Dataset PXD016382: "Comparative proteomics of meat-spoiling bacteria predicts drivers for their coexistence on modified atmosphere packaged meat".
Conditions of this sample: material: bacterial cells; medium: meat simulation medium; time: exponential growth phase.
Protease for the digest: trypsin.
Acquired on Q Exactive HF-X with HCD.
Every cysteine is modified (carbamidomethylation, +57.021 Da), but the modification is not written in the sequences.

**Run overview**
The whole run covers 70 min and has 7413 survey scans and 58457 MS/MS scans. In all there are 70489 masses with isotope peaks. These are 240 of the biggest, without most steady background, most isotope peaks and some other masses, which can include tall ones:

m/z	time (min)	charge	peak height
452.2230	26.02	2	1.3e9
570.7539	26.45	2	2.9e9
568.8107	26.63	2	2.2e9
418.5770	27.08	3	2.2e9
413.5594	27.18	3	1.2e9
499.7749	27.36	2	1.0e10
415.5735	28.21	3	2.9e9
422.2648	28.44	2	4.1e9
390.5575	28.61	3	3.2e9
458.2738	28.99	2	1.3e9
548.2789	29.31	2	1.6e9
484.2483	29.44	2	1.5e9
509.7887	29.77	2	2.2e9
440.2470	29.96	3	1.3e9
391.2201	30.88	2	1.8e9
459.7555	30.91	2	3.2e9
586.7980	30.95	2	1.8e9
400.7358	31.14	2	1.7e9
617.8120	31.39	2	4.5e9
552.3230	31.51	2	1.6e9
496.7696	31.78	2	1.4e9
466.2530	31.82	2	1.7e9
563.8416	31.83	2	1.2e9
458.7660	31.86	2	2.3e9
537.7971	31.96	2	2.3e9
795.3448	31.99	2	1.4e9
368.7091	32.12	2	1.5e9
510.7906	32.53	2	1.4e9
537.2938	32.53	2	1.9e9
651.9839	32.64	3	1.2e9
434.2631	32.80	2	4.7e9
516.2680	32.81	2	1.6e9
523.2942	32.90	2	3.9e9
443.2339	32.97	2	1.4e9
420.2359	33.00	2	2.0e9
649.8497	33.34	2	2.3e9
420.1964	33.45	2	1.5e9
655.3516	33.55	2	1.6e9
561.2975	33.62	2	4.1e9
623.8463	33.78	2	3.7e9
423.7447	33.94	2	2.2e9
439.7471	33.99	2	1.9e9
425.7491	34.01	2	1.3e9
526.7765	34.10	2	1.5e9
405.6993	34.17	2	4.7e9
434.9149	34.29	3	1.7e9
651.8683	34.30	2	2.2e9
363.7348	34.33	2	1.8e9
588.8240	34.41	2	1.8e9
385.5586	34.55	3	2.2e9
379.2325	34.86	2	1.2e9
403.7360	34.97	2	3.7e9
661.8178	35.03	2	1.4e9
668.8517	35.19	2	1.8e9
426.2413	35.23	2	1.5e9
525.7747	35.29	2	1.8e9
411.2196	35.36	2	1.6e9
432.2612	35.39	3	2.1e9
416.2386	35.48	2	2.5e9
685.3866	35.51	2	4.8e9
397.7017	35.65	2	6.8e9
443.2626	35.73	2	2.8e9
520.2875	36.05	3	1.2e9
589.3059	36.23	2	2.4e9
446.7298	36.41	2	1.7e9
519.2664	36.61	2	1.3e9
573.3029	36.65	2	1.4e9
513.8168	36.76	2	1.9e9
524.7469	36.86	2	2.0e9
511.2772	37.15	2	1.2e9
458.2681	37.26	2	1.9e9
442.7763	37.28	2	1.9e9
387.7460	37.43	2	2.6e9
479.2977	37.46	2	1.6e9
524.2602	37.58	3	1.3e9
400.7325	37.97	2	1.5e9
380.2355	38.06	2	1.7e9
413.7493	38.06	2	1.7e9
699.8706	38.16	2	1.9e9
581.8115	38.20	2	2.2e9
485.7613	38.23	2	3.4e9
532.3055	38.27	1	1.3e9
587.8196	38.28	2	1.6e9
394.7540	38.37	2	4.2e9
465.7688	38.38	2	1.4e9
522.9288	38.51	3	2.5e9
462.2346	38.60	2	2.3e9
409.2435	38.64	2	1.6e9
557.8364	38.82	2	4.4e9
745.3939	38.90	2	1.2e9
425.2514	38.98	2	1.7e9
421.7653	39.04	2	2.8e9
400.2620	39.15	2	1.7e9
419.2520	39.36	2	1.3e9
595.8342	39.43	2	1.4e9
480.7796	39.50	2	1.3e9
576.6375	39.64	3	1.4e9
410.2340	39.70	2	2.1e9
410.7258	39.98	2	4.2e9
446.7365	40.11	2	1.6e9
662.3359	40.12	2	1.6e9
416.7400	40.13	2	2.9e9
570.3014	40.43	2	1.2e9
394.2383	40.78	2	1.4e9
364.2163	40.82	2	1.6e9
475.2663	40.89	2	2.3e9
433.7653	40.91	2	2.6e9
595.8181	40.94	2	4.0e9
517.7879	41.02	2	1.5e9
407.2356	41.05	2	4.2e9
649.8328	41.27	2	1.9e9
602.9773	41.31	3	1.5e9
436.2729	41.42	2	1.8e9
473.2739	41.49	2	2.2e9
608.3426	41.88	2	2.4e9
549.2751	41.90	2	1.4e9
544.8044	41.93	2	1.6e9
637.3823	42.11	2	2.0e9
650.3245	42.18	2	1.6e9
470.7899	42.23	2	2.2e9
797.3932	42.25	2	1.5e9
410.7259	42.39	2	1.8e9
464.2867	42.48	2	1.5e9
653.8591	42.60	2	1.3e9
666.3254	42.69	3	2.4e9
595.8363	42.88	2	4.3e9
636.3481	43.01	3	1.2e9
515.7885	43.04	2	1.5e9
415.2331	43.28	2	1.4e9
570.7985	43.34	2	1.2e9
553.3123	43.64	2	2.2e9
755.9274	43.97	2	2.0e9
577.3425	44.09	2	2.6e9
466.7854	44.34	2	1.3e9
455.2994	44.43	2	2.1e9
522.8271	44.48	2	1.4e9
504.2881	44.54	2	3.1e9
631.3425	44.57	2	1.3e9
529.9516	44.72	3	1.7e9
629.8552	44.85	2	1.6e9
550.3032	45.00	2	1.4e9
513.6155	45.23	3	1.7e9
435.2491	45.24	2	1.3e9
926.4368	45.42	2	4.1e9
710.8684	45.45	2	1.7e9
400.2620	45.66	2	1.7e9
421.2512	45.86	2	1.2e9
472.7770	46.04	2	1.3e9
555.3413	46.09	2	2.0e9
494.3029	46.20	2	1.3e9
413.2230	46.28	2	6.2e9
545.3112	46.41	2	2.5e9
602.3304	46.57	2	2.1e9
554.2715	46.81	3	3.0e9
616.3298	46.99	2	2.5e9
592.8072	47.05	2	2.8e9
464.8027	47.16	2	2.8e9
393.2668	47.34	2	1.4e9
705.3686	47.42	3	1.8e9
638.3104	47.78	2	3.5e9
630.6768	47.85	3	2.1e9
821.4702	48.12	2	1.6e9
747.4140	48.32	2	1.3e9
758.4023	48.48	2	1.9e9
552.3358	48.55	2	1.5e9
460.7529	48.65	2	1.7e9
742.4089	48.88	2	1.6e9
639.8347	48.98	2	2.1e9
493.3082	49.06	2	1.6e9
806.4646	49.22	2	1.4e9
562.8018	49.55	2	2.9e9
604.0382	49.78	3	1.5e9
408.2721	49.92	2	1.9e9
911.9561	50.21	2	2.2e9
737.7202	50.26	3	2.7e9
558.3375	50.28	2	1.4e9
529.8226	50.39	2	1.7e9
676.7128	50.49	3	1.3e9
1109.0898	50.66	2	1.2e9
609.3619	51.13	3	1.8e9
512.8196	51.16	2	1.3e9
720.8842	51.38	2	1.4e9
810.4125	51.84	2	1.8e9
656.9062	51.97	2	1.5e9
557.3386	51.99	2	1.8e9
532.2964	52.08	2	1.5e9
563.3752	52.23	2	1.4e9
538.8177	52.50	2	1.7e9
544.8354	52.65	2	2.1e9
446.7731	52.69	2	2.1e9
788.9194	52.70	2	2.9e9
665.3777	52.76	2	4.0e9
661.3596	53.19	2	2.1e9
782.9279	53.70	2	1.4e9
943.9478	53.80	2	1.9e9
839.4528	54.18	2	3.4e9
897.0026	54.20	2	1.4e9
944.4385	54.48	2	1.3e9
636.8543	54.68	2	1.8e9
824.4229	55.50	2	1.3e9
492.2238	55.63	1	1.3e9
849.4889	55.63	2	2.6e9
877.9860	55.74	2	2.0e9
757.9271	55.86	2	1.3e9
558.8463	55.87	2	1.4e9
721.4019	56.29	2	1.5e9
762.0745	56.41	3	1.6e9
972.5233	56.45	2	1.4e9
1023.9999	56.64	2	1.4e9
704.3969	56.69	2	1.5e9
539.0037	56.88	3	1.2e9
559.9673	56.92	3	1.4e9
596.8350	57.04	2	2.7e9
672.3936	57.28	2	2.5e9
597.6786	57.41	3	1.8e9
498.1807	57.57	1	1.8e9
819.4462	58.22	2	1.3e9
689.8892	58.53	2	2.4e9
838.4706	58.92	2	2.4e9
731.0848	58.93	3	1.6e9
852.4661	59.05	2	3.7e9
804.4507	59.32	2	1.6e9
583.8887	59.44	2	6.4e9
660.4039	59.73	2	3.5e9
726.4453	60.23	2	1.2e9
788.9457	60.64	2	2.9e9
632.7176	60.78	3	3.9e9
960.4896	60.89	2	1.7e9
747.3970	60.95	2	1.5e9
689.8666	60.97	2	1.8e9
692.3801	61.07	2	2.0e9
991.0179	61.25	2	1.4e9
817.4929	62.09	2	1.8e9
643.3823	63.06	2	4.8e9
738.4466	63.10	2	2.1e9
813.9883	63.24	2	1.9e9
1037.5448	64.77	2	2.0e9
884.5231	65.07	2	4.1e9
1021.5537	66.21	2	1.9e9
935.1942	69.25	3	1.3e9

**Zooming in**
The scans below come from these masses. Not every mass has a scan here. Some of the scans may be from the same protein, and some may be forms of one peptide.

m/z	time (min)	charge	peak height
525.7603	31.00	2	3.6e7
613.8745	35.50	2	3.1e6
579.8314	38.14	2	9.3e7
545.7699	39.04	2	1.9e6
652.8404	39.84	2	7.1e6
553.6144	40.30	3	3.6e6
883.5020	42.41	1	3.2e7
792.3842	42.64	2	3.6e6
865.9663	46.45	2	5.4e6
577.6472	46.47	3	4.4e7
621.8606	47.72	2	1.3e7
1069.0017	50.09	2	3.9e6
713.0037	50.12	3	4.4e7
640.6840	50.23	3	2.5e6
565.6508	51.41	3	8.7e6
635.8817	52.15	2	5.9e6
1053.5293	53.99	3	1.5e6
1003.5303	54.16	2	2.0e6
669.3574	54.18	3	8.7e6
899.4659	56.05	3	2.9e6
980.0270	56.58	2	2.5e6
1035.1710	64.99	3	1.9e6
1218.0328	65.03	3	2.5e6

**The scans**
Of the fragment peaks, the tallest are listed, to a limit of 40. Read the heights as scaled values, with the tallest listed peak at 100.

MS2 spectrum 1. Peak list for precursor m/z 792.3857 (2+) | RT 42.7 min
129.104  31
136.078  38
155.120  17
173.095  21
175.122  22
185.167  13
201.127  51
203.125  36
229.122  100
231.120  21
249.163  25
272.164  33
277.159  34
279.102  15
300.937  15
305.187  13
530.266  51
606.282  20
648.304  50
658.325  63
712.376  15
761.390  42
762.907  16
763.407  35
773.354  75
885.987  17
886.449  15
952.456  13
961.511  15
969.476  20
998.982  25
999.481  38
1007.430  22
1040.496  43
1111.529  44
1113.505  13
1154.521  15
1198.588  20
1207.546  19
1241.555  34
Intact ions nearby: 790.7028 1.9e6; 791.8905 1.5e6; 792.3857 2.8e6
Proposed sequence: no peptide assigned

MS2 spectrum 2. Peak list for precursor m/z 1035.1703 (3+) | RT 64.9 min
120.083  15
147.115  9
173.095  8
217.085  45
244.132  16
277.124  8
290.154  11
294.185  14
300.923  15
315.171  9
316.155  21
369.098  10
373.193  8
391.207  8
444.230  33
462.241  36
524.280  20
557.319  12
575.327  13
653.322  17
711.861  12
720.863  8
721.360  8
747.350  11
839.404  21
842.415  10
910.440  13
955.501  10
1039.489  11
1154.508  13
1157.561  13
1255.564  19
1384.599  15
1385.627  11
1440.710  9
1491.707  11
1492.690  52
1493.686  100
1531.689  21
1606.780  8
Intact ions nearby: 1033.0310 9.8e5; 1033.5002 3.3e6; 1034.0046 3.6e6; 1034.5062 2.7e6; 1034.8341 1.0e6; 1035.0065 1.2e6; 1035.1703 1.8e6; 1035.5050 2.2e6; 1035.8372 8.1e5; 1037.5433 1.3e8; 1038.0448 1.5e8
Proposed sequence: SEVPVKDTWDLTSIFETDEAWETEFK as its M+1 isotope, high
What each peak is: y1 = 147.115, y2 = 294.185, y4 = 524.280, y5 = 653.322, y6 = 839.404, y7 = 910.440, y8 = 1039.489, y9 = 1154.508, y10 = 1255.564, y11 = 1384.599, y12 = 1531.689, b2 = 217.085, b3 = 316.155, b10 = 1157.561, b13-H2O = 1440.710, b13-H2O^2 = 720.863, b13-NH3^2 = 721.360, Imm-F = 120.083

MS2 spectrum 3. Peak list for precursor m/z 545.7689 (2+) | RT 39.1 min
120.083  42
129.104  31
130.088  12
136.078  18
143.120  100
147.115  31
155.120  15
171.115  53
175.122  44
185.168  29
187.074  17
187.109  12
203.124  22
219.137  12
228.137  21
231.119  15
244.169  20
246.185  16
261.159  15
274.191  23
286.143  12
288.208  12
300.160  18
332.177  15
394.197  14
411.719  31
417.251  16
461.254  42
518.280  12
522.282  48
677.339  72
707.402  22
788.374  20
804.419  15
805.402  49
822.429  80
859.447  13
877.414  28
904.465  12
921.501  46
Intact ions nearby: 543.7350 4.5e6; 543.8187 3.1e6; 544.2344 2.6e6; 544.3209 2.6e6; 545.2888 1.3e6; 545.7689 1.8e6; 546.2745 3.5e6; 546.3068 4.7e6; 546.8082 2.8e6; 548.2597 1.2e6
Proposed sequence: ADVQMELER, fairly high
What each peak is: y1 = 175.122, y3 = 417.251, y5 = 677.339, y6 = 805.402, y7 = 904.465, b2 = 187.074, b3 = 286.143, y6-NH3 = 788.374, y6-H2O^2 = 394.197

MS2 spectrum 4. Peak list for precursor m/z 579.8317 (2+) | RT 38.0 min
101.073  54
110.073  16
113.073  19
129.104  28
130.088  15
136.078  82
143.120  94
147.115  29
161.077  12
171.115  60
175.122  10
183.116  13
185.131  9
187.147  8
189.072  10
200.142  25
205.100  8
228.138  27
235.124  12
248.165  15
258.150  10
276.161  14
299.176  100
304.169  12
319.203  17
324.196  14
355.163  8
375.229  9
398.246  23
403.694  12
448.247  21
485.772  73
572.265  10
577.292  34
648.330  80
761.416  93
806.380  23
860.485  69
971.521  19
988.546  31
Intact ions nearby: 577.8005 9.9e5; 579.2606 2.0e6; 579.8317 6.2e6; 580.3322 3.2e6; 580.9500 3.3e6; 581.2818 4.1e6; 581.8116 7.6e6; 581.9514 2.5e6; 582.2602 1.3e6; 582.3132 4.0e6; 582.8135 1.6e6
Proposed sequence: AVQVLAEEATK, high
What each peak is: y1 = 147.115, y2 = 248.165, y3 = 319.203, y4 = 448.247, y5 = 577.292, y6 = 648.330, y7 = 761.416, y8 = 860.485, y9 = 988.546, b2 = 171.115, b3 = 299.176, b4 = 398.246, y1-H2O = 129.104, y1-NH3 = 130.088, y9-NH3 = 971.521, y9-H2O^2 = 485.772, a2 = 143.120, internal-LA = 185.131, internal-VQ-CO = 200.142, internal-VQ = 228.138, Imm-Q = 101.073

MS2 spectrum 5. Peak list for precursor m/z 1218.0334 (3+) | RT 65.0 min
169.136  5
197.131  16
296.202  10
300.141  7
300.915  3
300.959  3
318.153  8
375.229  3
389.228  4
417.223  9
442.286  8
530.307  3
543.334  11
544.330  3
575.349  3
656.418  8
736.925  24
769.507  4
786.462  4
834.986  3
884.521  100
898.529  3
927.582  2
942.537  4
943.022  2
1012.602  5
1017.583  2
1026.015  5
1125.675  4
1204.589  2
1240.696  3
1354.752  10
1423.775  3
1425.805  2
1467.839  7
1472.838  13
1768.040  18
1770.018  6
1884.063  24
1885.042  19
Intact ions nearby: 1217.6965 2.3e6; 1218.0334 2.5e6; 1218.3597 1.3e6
Proposed sequence: no confident match

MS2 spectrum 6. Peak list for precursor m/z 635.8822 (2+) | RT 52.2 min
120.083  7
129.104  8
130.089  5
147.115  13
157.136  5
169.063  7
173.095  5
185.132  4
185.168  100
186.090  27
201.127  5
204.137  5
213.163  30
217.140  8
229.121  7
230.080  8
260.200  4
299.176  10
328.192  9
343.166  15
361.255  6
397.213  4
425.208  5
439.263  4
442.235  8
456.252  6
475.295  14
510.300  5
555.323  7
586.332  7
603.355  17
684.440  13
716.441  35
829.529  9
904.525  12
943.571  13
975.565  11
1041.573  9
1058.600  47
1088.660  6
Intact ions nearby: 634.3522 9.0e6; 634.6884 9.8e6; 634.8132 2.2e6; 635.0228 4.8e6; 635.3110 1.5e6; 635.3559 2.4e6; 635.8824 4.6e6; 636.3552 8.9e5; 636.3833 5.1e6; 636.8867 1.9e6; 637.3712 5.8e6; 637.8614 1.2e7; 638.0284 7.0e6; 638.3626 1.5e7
Proposed sequence: VIDNLLQNTLK, high
What each peak is: y1 = 147.115, y2 = 260.200, y4 = 475.295, y5 = 603.355, y6 = 716.441, y7 = 829.529, y8 = 943.571, y9 = 1058.600, b2 = 213.163, b3 = 328.192, b4 = 442.235, b5 = 555.323, y1-H2O = 129.104, y1-NH3 = 130.089, y5-NH3 = 586.332, y9-NH3 = 1041.573, b4-NH3 = 425.208, a2 = 185.168, internal-ID-CO = 201.127, internal-ID = 229.121, internal-DN = 230.080, internal-IDN = 343.166, internal-IDNL = 456.252

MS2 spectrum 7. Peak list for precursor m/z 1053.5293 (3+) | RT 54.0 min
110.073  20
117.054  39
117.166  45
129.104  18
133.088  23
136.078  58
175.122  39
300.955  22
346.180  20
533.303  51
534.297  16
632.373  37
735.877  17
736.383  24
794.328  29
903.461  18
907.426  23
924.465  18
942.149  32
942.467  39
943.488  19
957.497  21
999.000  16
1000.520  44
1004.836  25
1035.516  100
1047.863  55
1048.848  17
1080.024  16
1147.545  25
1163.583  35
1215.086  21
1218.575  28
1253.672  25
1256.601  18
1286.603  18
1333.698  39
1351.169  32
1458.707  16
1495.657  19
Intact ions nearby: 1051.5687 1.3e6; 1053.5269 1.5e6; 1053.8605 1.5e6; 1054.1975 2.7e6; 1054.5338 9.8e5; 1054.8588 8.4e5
Proposed sequence: FPTIKDENGEDVEITHGLYGPLLENSDR, fairly high
What each peak is: y1 = 175.122, y8 = 943.488, y9 = 1000.520, y10 = 1163.583, y12 = 1333.698, y13^2 = 735.877, y23^2 = 1286.603, b3 = 346.180, b19^2 = 1080.024, precursor-NH3^3 = 1047.863, Imm-H = 110.073, Imm-Y = 136.078, y13^2 13C = 736.383

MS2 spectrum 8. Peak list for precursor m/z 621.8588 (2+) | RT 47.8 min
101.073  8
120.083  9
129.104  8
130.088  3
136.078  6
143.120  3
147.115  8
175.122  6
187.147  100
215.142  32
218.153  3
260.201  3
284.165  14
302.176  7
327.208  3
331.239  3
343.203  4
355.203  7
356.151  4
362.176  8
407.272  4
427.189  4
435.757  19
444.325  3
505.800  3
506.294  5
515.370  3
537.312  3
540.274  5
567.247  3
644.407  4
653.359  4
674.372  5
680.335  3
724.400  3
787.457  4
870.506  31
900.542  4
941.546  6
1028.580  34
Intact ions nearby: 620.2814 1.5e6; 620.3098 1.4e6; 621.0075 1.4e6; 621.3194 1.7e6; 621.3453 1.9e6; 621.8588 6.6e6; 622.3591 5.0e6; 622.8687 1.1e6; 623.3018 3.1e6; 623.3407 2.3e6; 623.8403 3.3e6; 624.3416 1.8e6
Proposed sequence: TLSAPEEALLAK, high
What each peak is: y1 = 147.115, y2 = 218.153, y3 = 331.239, y4 = 444.325, y6 = 644.407, y8 = 870.506, y8^2 = 435.757, y9 = 941.546, y10 = 1028.580, b2 = 215.142, b3 = 302.176, y1-H2O = 129.104, y1-NH3 = 130.088, b3-H2O = 284.165, b4-H2O = 355.203, a2 = 187.147, internal-PEE = 356.151, internal-APEE = 427.189, internal-PEEAL = 540.274, internal-PEEALL = 653.359

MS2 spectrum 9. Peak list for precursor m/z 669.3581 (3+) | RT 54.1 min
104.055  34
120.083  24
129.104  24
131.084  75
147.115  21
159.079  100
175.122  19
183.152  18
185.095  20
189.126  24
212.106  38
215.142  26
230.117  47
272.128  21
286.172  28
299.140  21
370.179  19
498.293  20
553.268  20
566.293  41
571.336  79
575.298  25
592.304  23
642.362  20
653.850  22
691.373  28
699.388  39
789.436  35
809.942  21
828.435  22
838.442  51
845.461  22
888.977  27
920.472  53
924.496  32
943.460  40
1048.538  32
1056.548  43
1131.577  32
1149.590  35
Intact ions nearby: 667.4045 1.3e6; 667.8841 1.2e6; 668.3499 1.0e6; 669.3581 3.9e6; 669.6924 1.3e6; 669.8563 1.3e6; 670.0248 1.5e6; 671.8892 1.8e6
Proposed sequence: SAASALAQHILDEGAPAVER, high
What each peak is: y1 = 175.122, y6 = 642.362, y7 = 699.388, y8 = 828.435, y9 = 943.460, y10 = 1056.548, y12^2 = 653.850, y15^2 = 809.942, y16^2 = 845.461, y17^2 = 888.977, y18^2 = 924.496, b2 = 159.079, b3 = 230.117, b3-H2O = 212.106, b4-H2O = 299.140, b5-H2O = 370.179, a2 = 131.084

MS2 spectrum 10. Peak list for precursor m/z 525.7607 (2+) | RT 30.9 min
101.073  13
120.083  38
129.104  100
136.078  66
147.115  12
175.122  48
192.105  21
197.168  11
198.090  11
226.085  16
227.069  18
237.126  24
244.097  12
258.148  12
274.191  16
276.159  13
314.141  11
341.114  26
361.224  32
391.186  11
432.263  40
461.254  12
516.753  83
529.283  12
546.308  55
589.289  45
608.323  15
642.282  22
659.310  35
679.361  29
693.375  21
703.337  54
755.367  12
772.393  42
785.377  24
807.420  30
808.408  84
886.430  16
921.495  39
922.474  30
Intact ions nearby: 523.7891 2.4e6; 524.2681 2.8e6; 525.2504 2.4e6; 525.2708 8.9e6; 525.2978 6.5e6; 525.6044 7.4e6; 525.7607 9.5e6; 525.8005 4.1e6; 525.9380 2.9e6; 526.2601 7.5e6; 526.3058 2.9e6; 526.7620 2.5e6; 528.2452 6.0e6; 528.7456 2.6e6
Proposed sequence: QDNFNASVR, high
What each peak is: y1 = 175.122, y2 = 274.191, y3 = 361.224, y4 = 432.263, y5 = 546.308, y6 = 693.375, y7 = 807.420, b2 = 244.097, y5-NH3 = 529.283, b2-H2O = 226.085, b2-NH3 = 227.069, b3-NH3 = 341.114, a1 = 101.073, precursor-H2O^2 = 516.753, internal-ASV = 258.148, Imm-F = 120.083
Probable co-eluting peptide: KTEEGNLVNPTDEK [z=3] - y1 = 147.115, y2 = 276.159, y3 = 391.186, y5 = 589.289, b6 = 659.310, y6 = 703.337, b7 = 772.393

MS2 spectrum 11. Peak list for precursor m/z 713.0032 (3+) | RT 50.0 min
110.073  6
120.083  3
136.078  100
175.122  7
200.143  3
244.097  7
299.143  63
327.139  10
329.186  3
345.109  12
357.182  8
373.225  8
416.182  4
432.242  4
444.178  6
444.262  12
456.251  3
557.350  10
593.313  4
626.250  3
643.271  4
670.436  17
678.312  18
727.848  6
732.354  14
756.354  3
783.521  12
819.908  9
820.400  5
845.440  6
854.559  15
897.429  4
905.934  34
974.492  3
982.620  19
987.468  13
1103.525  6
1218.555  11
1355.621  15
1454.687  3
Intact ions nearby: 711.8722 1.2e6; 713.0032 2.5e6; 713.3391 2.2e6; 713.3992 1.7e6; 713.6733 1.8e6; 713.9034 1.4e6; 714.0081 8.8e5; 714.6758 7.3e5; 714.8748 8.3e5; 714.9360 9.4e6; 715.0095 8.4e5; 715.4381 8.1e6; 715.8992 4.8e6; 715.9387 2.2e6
Proposed sequence: YYGDALVHDEEIGNEWAR, high
What each peak is: y1 = 175.122, y3 = 432.242, y6 = 732.354, y7 = 845.440, y8 = 974.492, y9 = 1103.525, y10 = 1218.555, y11 = 1355.621, y11^2 = 678.312, y12 = 1454.687, y12^2 = 727.848, y14^2 = 819.908, y16^2 = 905.934, y17^2 = 987.468, b2 = 327.139, y16-NH3^2 = 897.429, a2 = 299.143, internal-NE = 244.097, internal-GDAL = 357.182, Imm-H = 110.073, Imm-Y = 136.078

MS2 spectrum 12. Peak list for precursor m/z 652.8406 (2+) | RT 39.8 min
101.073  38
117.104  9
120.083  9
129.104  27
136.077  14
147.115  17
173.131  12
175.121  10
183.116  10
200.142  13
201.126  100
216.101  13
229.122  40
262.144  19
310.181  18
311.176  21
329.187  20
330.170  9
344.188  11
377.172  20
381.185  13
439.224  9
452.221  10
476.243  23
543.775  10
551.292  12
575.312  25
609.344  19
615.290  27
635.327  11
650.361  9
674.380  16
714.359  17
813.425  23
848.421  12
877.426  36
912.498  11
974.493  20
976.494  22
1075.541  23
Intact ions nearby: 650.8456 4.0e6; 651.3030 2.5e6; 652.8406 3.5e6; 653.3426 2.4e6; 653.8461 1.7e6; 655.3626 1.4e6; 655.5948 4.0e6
Proposed sequence: LSQVYVYASM[Oxidation]K, high
What each peak is: y1 = 147.115, y3 = 381.185, y4 = 452.221, y5 = 615.290, y6 = 714.359, y7 = 877.426, y8 = 976.494, b2 = 201.126, b3 = 329.187, y1-H2O = 129.104, y5-CH4SO = 551.292, y6-CH4SO = 650.361, y7-CH4SO = 813.425, y8-CH4SO = 912.498, y9-H2O^2 = 543.775, b2-H2O = 183.116, b3-H2O = 311.176, a2 = 173.131, internal-SQ = 216.101, Imm-Q = 101.073, Imm-Y = 136.077
Probable co-eluting peptide: DLTGNEVVVDDK [z=2] - b2 = 229.122, y2 = 262.144, b3 = 330.170, y3 = 377.172, y4 = 476.243, y5 = 575.312, y6 = 674.380, y9 = 974.493, y10 = 1075.541

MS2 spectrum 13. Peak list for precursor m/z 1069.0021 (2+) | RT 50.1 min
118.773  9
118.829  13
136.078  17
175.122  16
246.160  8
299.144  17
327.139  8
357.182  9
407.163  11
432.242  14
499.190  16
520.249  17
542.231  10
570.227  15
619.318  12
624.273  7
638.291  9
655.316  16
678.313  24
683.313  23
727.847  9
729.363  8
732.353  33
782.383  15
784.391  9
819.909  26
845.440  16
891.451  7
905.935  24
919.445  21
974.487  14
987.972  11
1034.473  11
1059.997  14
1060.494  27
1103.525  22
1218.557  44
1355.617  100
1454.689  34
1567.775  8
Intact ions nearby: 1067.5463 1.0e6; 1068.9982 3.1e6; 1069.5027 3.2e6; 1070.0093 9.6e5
Same neutral mass as scan 11, in a different charge state and at about the same time. Recurring here: that scan's y9, y10, y11, y11^2, y12, y12^2, y14^2 and y16^2.
Proposed sequence: YYGDALVHDEEIGNEWAR, high
What each peak is: y1 = 175.122, y2 = 246.160, y3 = 432.242, y6 = 732.353, y7 = 845.440, y8 = 974.487, y9 = 1103.525, y10 = 1218.557, y11 = 1355.617, y11^2 = 678.313, y12 = 1454.689, y12^2 = 727.847, y13 = 1567.775, y13^2 = 784.391, y14^2 = 819.909, y16^2 = 905.935, b2 = 327.139, b4 = 499.190, b5 = 570.227, b6 = 683.313, b7 = 782.383, b8 = 919.445, b9 = 1034.473, a2 = 299.144, a5 = 542.231, a6 = 655.316, a8 = 891.451, precursor-H2O^2 = 1059.997, precursor-NH3^2 = 1060.494, internal-GDAL = 357.182, internal-YGDA = 407.163, Imm-Y = 136.078

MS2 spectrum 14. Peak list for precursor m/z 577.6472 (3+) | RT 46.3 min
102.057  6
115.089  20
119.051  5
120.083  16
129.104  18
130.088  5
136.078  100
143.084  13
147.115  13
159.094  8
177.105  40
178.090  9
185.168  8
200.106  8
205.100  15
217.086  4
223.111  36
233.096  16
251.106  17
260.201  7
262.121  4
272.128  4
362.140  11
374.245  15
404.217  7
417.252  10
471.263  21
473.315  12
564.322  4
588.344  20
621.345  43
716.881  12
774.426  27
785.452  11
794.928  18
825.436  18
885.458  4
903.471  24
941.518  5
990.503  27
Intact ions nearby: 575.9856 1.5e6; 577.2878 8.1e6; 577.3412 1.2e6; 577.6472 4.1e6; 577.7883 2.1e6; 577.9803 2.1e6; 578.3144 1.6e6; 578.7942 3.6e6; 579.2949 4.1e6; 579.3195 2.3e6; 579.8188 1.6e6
Proposed sequence: AAGVDMTTAKPIEDALK, fairly high
What each peak is: y1 = 147.115, y2 = 260.201, y7 = 785.452, y13^2 = 716.881, y15^2 = 794.928, b2 = 143.084, b3 = 200.106, y1-H2O = 129.104, y1-NH3 = 130.088, a2 = 115.089, Imm-E = 102.057
Probable co-eluting peptide: YSEWDVNLK [z=2] - b2 = 251.106, y3 = 374.245, y4 = 473.315, y5 = 588.344, y6 = 774.426, y7 = 903.471, y8 = 990.503

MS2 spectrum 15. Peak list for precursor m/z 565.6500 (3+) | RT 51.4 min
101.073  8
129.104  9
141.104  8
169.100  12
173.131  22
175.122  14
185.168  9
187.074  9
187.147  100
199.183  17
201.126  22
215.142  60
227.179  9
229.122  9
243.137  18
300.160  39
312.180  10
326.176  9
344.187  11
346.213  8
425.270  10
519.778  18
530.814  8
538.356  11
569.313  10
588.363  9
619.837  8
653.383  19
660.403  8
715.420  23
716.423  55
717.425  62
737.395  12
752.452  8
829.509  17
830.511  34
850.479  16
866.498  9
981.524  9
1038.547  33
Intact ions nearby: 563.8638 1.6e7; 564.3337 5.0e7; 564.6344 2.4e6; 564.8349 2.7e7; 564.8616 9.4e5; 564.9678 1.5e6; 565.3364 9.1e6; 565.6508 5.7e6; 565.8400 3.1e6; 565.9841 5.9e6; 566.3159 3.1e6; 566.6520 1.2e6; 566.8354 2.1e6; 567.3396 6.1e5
Proposed sequence: TLLETVGN[Deamidated]NVDLLHR, fairly high
What each peak is: y1 = 175.122, y2 = 312.180, y3 = 425.270, y4 = 538.356, y5 = 653.383, y6 = 752.452, y7 = 866.498, y8 = 981.524, y9 = 1038.547, y9^2 = 519.778, y10^2 = 569.313, y11^2 = 619.837, b2 = 215.142, a2 = 187.147, internal-TV-CO = 173.131, internal-LL-CO = 199.183, internal-TV = 201.126, internal-LL = 227.179, internal-DL = 229.122, internal-LE = 243.137, internal-LET-H2O = 326.176, internal-LET = 344.187

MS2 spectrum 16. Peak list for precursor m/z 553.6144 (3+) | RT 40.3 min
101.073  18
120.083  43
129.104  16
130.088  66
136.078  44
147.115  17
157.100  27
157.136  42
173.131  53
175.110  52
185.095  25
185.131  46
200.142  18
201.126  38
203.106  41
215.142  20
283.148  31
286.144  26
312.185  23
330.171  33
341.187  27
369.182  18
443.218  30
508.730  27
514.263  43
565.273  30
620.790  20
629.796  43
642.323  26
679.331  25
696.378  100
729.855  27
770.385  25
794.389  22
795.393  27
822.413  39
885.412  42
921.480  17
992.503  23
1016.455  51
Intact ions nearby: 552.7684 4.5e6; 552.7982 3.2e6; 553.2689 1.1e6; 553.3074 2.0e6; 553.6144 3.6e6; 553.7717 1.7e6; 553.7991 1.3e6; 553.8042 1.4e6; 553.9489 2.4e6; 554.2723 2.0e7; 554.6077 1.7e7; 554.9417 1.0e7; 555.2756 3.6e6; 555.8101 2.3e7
Proposed sequence: ESAVFSN[Deamidated]NIPESVHK, very low or ESAVFSNN[Deamidated]IPESVHK, very low
Localization is not certain.
What each peak is (first sequence): y1 = 147.115, y6 = 696.378, y1-NH3 = 130.088, y6-NH3 = 679.331, b4-H2O = 369.182, Imm-F = 120.083

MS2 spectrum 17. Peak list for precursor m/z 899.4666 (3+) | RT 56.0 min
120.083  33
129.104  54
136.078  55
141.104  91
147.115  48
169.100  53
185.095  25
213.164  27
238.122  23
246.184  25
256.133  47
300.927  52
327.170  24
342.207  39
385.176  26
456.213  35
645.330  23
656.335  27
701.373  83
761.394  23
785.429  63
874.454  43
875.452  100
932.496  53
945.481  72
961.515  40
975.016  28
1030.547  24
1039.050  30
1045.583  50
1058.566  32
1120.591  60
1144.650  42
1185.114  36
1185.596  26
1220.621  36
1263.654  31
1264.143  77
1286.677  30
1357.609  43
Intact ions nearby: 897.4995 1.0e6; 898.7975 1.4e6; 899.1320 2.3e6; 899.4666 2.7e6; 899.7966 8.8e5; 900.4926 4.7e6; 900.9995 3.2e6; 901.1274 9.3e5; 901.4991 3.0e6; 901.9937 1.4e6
Proposed sequence: APSAEYQTVFADKDLLANYSTYVK as its M+2 isotope, medium or APSAEYQ[Deamidated]TVFADKDLLANYSTYVK as its M+1 isotope, very low
A deamidated peptide is hard to tell from a heavier isotope of the unmodified one.
What each peak is (first sequence): y1 = 147.115, y2 = 246.184, y8 = 945.481, y9 = 1058.566, y11 = 1286.677, y15^2 = 874.454, y22^2 = 1263.654, b2 = 169.100, b3 = 256.133, b4 = 327.170, b5 = 456.213, b16^2 = 875.452, y1-H2O = 129.104, b3-H2O = 238.122, a2 = 141.104, internal-PS = 185.095, internal-DLL = 342.207, internal-PSAE = 385.176, Imm-F = 120.083, Imm-Y = 136.078

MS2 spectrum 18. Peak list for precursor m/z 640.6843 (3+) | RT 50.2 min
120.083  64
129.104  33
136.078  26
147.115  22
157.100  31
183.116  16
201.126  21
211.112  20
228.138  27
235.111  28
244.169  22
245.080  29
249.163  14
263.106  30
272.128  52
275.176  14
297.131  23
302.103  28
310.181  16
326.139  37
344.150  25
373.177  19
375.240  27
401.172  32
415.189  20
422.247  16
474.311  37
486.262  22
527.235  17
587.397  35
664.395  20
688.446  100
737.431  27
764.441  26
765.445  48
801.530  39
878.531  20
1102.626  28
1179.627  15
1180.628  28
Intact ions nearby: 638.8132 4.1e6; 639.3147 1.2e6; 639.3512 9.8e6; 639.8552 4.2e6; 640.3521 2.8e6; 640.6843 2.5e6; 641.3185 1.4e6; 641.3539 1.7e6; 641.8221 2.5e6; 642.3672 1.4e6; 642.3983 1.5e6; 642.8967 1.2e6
Proposed sequence: INLKDELNNESINLYK, fairly high
What each peak is: y1 = 147.115, y2 = 310.181, y6 = 737.431, b2 = 228.138, b2-NH3 = 211.112, Imm-Y = 136.078

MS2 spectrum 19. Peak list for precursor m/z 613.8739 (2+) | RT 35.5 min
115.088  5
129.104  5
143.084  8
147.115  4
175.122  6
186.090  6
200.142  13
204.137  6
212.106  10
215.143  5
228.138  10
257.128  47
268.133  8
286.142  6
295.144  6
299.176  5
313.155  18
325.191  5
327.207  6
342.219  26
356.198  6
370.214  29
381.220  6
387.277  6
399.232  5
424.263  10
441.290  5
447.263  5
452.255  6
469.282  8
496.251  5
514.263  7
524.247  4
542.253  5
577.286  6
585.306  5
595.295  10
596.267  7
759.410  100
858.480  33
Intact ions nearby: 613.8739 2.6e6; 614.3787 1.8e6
Proposed sequence: RPATIIQAATGK, fairly high
What each peak is: y1 = 147.115, y2 = 204.137, y5 = 447.263

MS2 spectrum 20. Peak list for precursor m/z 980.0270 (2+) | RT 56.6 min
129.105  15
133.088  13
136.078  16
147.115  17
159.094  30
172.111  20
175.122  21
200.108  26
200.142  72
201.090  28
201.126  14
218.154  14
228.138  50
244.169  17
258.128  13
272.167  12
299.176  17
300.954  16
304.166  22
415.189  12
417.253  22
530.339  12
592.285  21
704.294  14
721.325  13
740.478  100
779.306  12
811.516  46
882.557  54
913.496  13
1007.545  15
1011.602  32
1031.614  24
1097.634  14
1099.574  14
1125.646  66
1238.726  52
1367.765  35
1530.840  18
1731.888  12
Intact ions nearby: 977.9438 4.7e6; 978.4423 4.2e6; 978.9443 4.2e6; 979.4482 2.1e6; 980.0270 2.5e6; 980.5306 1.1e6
Proposed sequence: NISNYELNEAAPLLIER, high
What each peak is: y1 = 175.122, y2 = 304.166, y3 = 417.253, y4 = 530.339, y6 = 740.478, y7 = 811.516, y8 = 882.557, y9 = 1011.602, y10 = 1125.646, y11 = 1238.726, y12 = 1367.765, y13 = 1530.840, b2 = 228.138, b5 = 592.285, b6 = 721.325, b6-NH3 = 704.294, a2 = 200.142, internal-EA = 201.090, internal-IS = 201.126, Imm-Y = 136.078

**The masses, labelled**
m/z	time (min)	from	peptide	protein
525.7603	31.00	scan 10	QDNFNASVR	pepF
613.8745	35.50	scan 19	RPATIIQAATGK	histidine kinase (A0A1D2LXH6)
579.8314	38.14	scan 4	AVQVLAEEATK	pepF
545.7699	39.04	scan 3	ADVQMELER	histidine kinase (A0A1D2LXH6)
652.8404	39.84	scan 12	LSQVYVYASM[Oxidation]K	pepF
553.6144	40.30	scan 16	ESAVFSN[Deamidated]NIPESVHK (only a guess)	pepF, if the peptide is right
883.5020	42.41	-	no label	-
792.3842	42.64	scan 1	no label	-
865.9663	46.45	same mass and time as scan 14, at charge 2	AAGVDMTTAKPIEDALK	pepF
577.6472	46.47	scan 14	AAGVDMTTAKPIEDALK	pepF
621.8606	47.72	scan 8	TLSAPEEALLAK	pepF
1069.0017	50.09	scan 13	YYGDALVHDEEIGNEWAR	pepF
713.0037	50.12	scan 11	YYGDALVHDEEIGNEWAR	pepF
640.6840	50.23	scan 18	INLKDELNNESINLYK	histidine kinase (A0A1D2LXH6)
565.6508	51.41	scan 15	TLLETVGN[Deamidated]NVDLLHR	pepF
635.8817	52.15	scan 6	VIDNLLQNTLK	histidine kinase (A0A1D2LXH6)
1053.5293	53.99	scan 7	FPTIKDENGEDVEITHGLYGPLLENSDR	pepF
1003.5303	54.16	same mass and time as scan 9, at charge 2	SAASALAQHILDEGAPAVER	pepF
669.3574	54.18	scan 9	SAASALAQHILDEGAPAVER	pepF
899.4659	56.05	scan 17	APSAEYQTVFADKDLLANYSTYVK as its M+2 isotope (uncertain)	histidine kinase (A0A1D2LXH6)
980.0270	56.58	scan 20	NISNYELNEAAPLLIER	histidine kinase (A0A1D2LXH6)
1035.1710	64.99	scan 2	SEVPVKDTWDLTSIFETDEAWETEFK as its M+1 isotope	pepF
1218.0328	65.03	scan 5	no label	-

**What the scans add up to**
- Scans 2, 4, 7, 8, 9, 10, 11, 12, 13, 14 and 15: 10 peptides of Oligopeptidase F (pepF, A0A1D2KUE0). These scans cover residues 9-45, 71-81, 151-162, 184-211, 242-250, 272-286, 497-514, 532-551 and 570-586 of its 602 residues. Scan 16 may belong here too.
- Scans 3, 6, 17, 18, 19 and 20: 6 peptides of histidine kinase (CNY62_09105, A0A1D2LXH6). These scans cover residues 207-215, 232-271, 448-459, 616-626 and 651-667 of its 727 residues.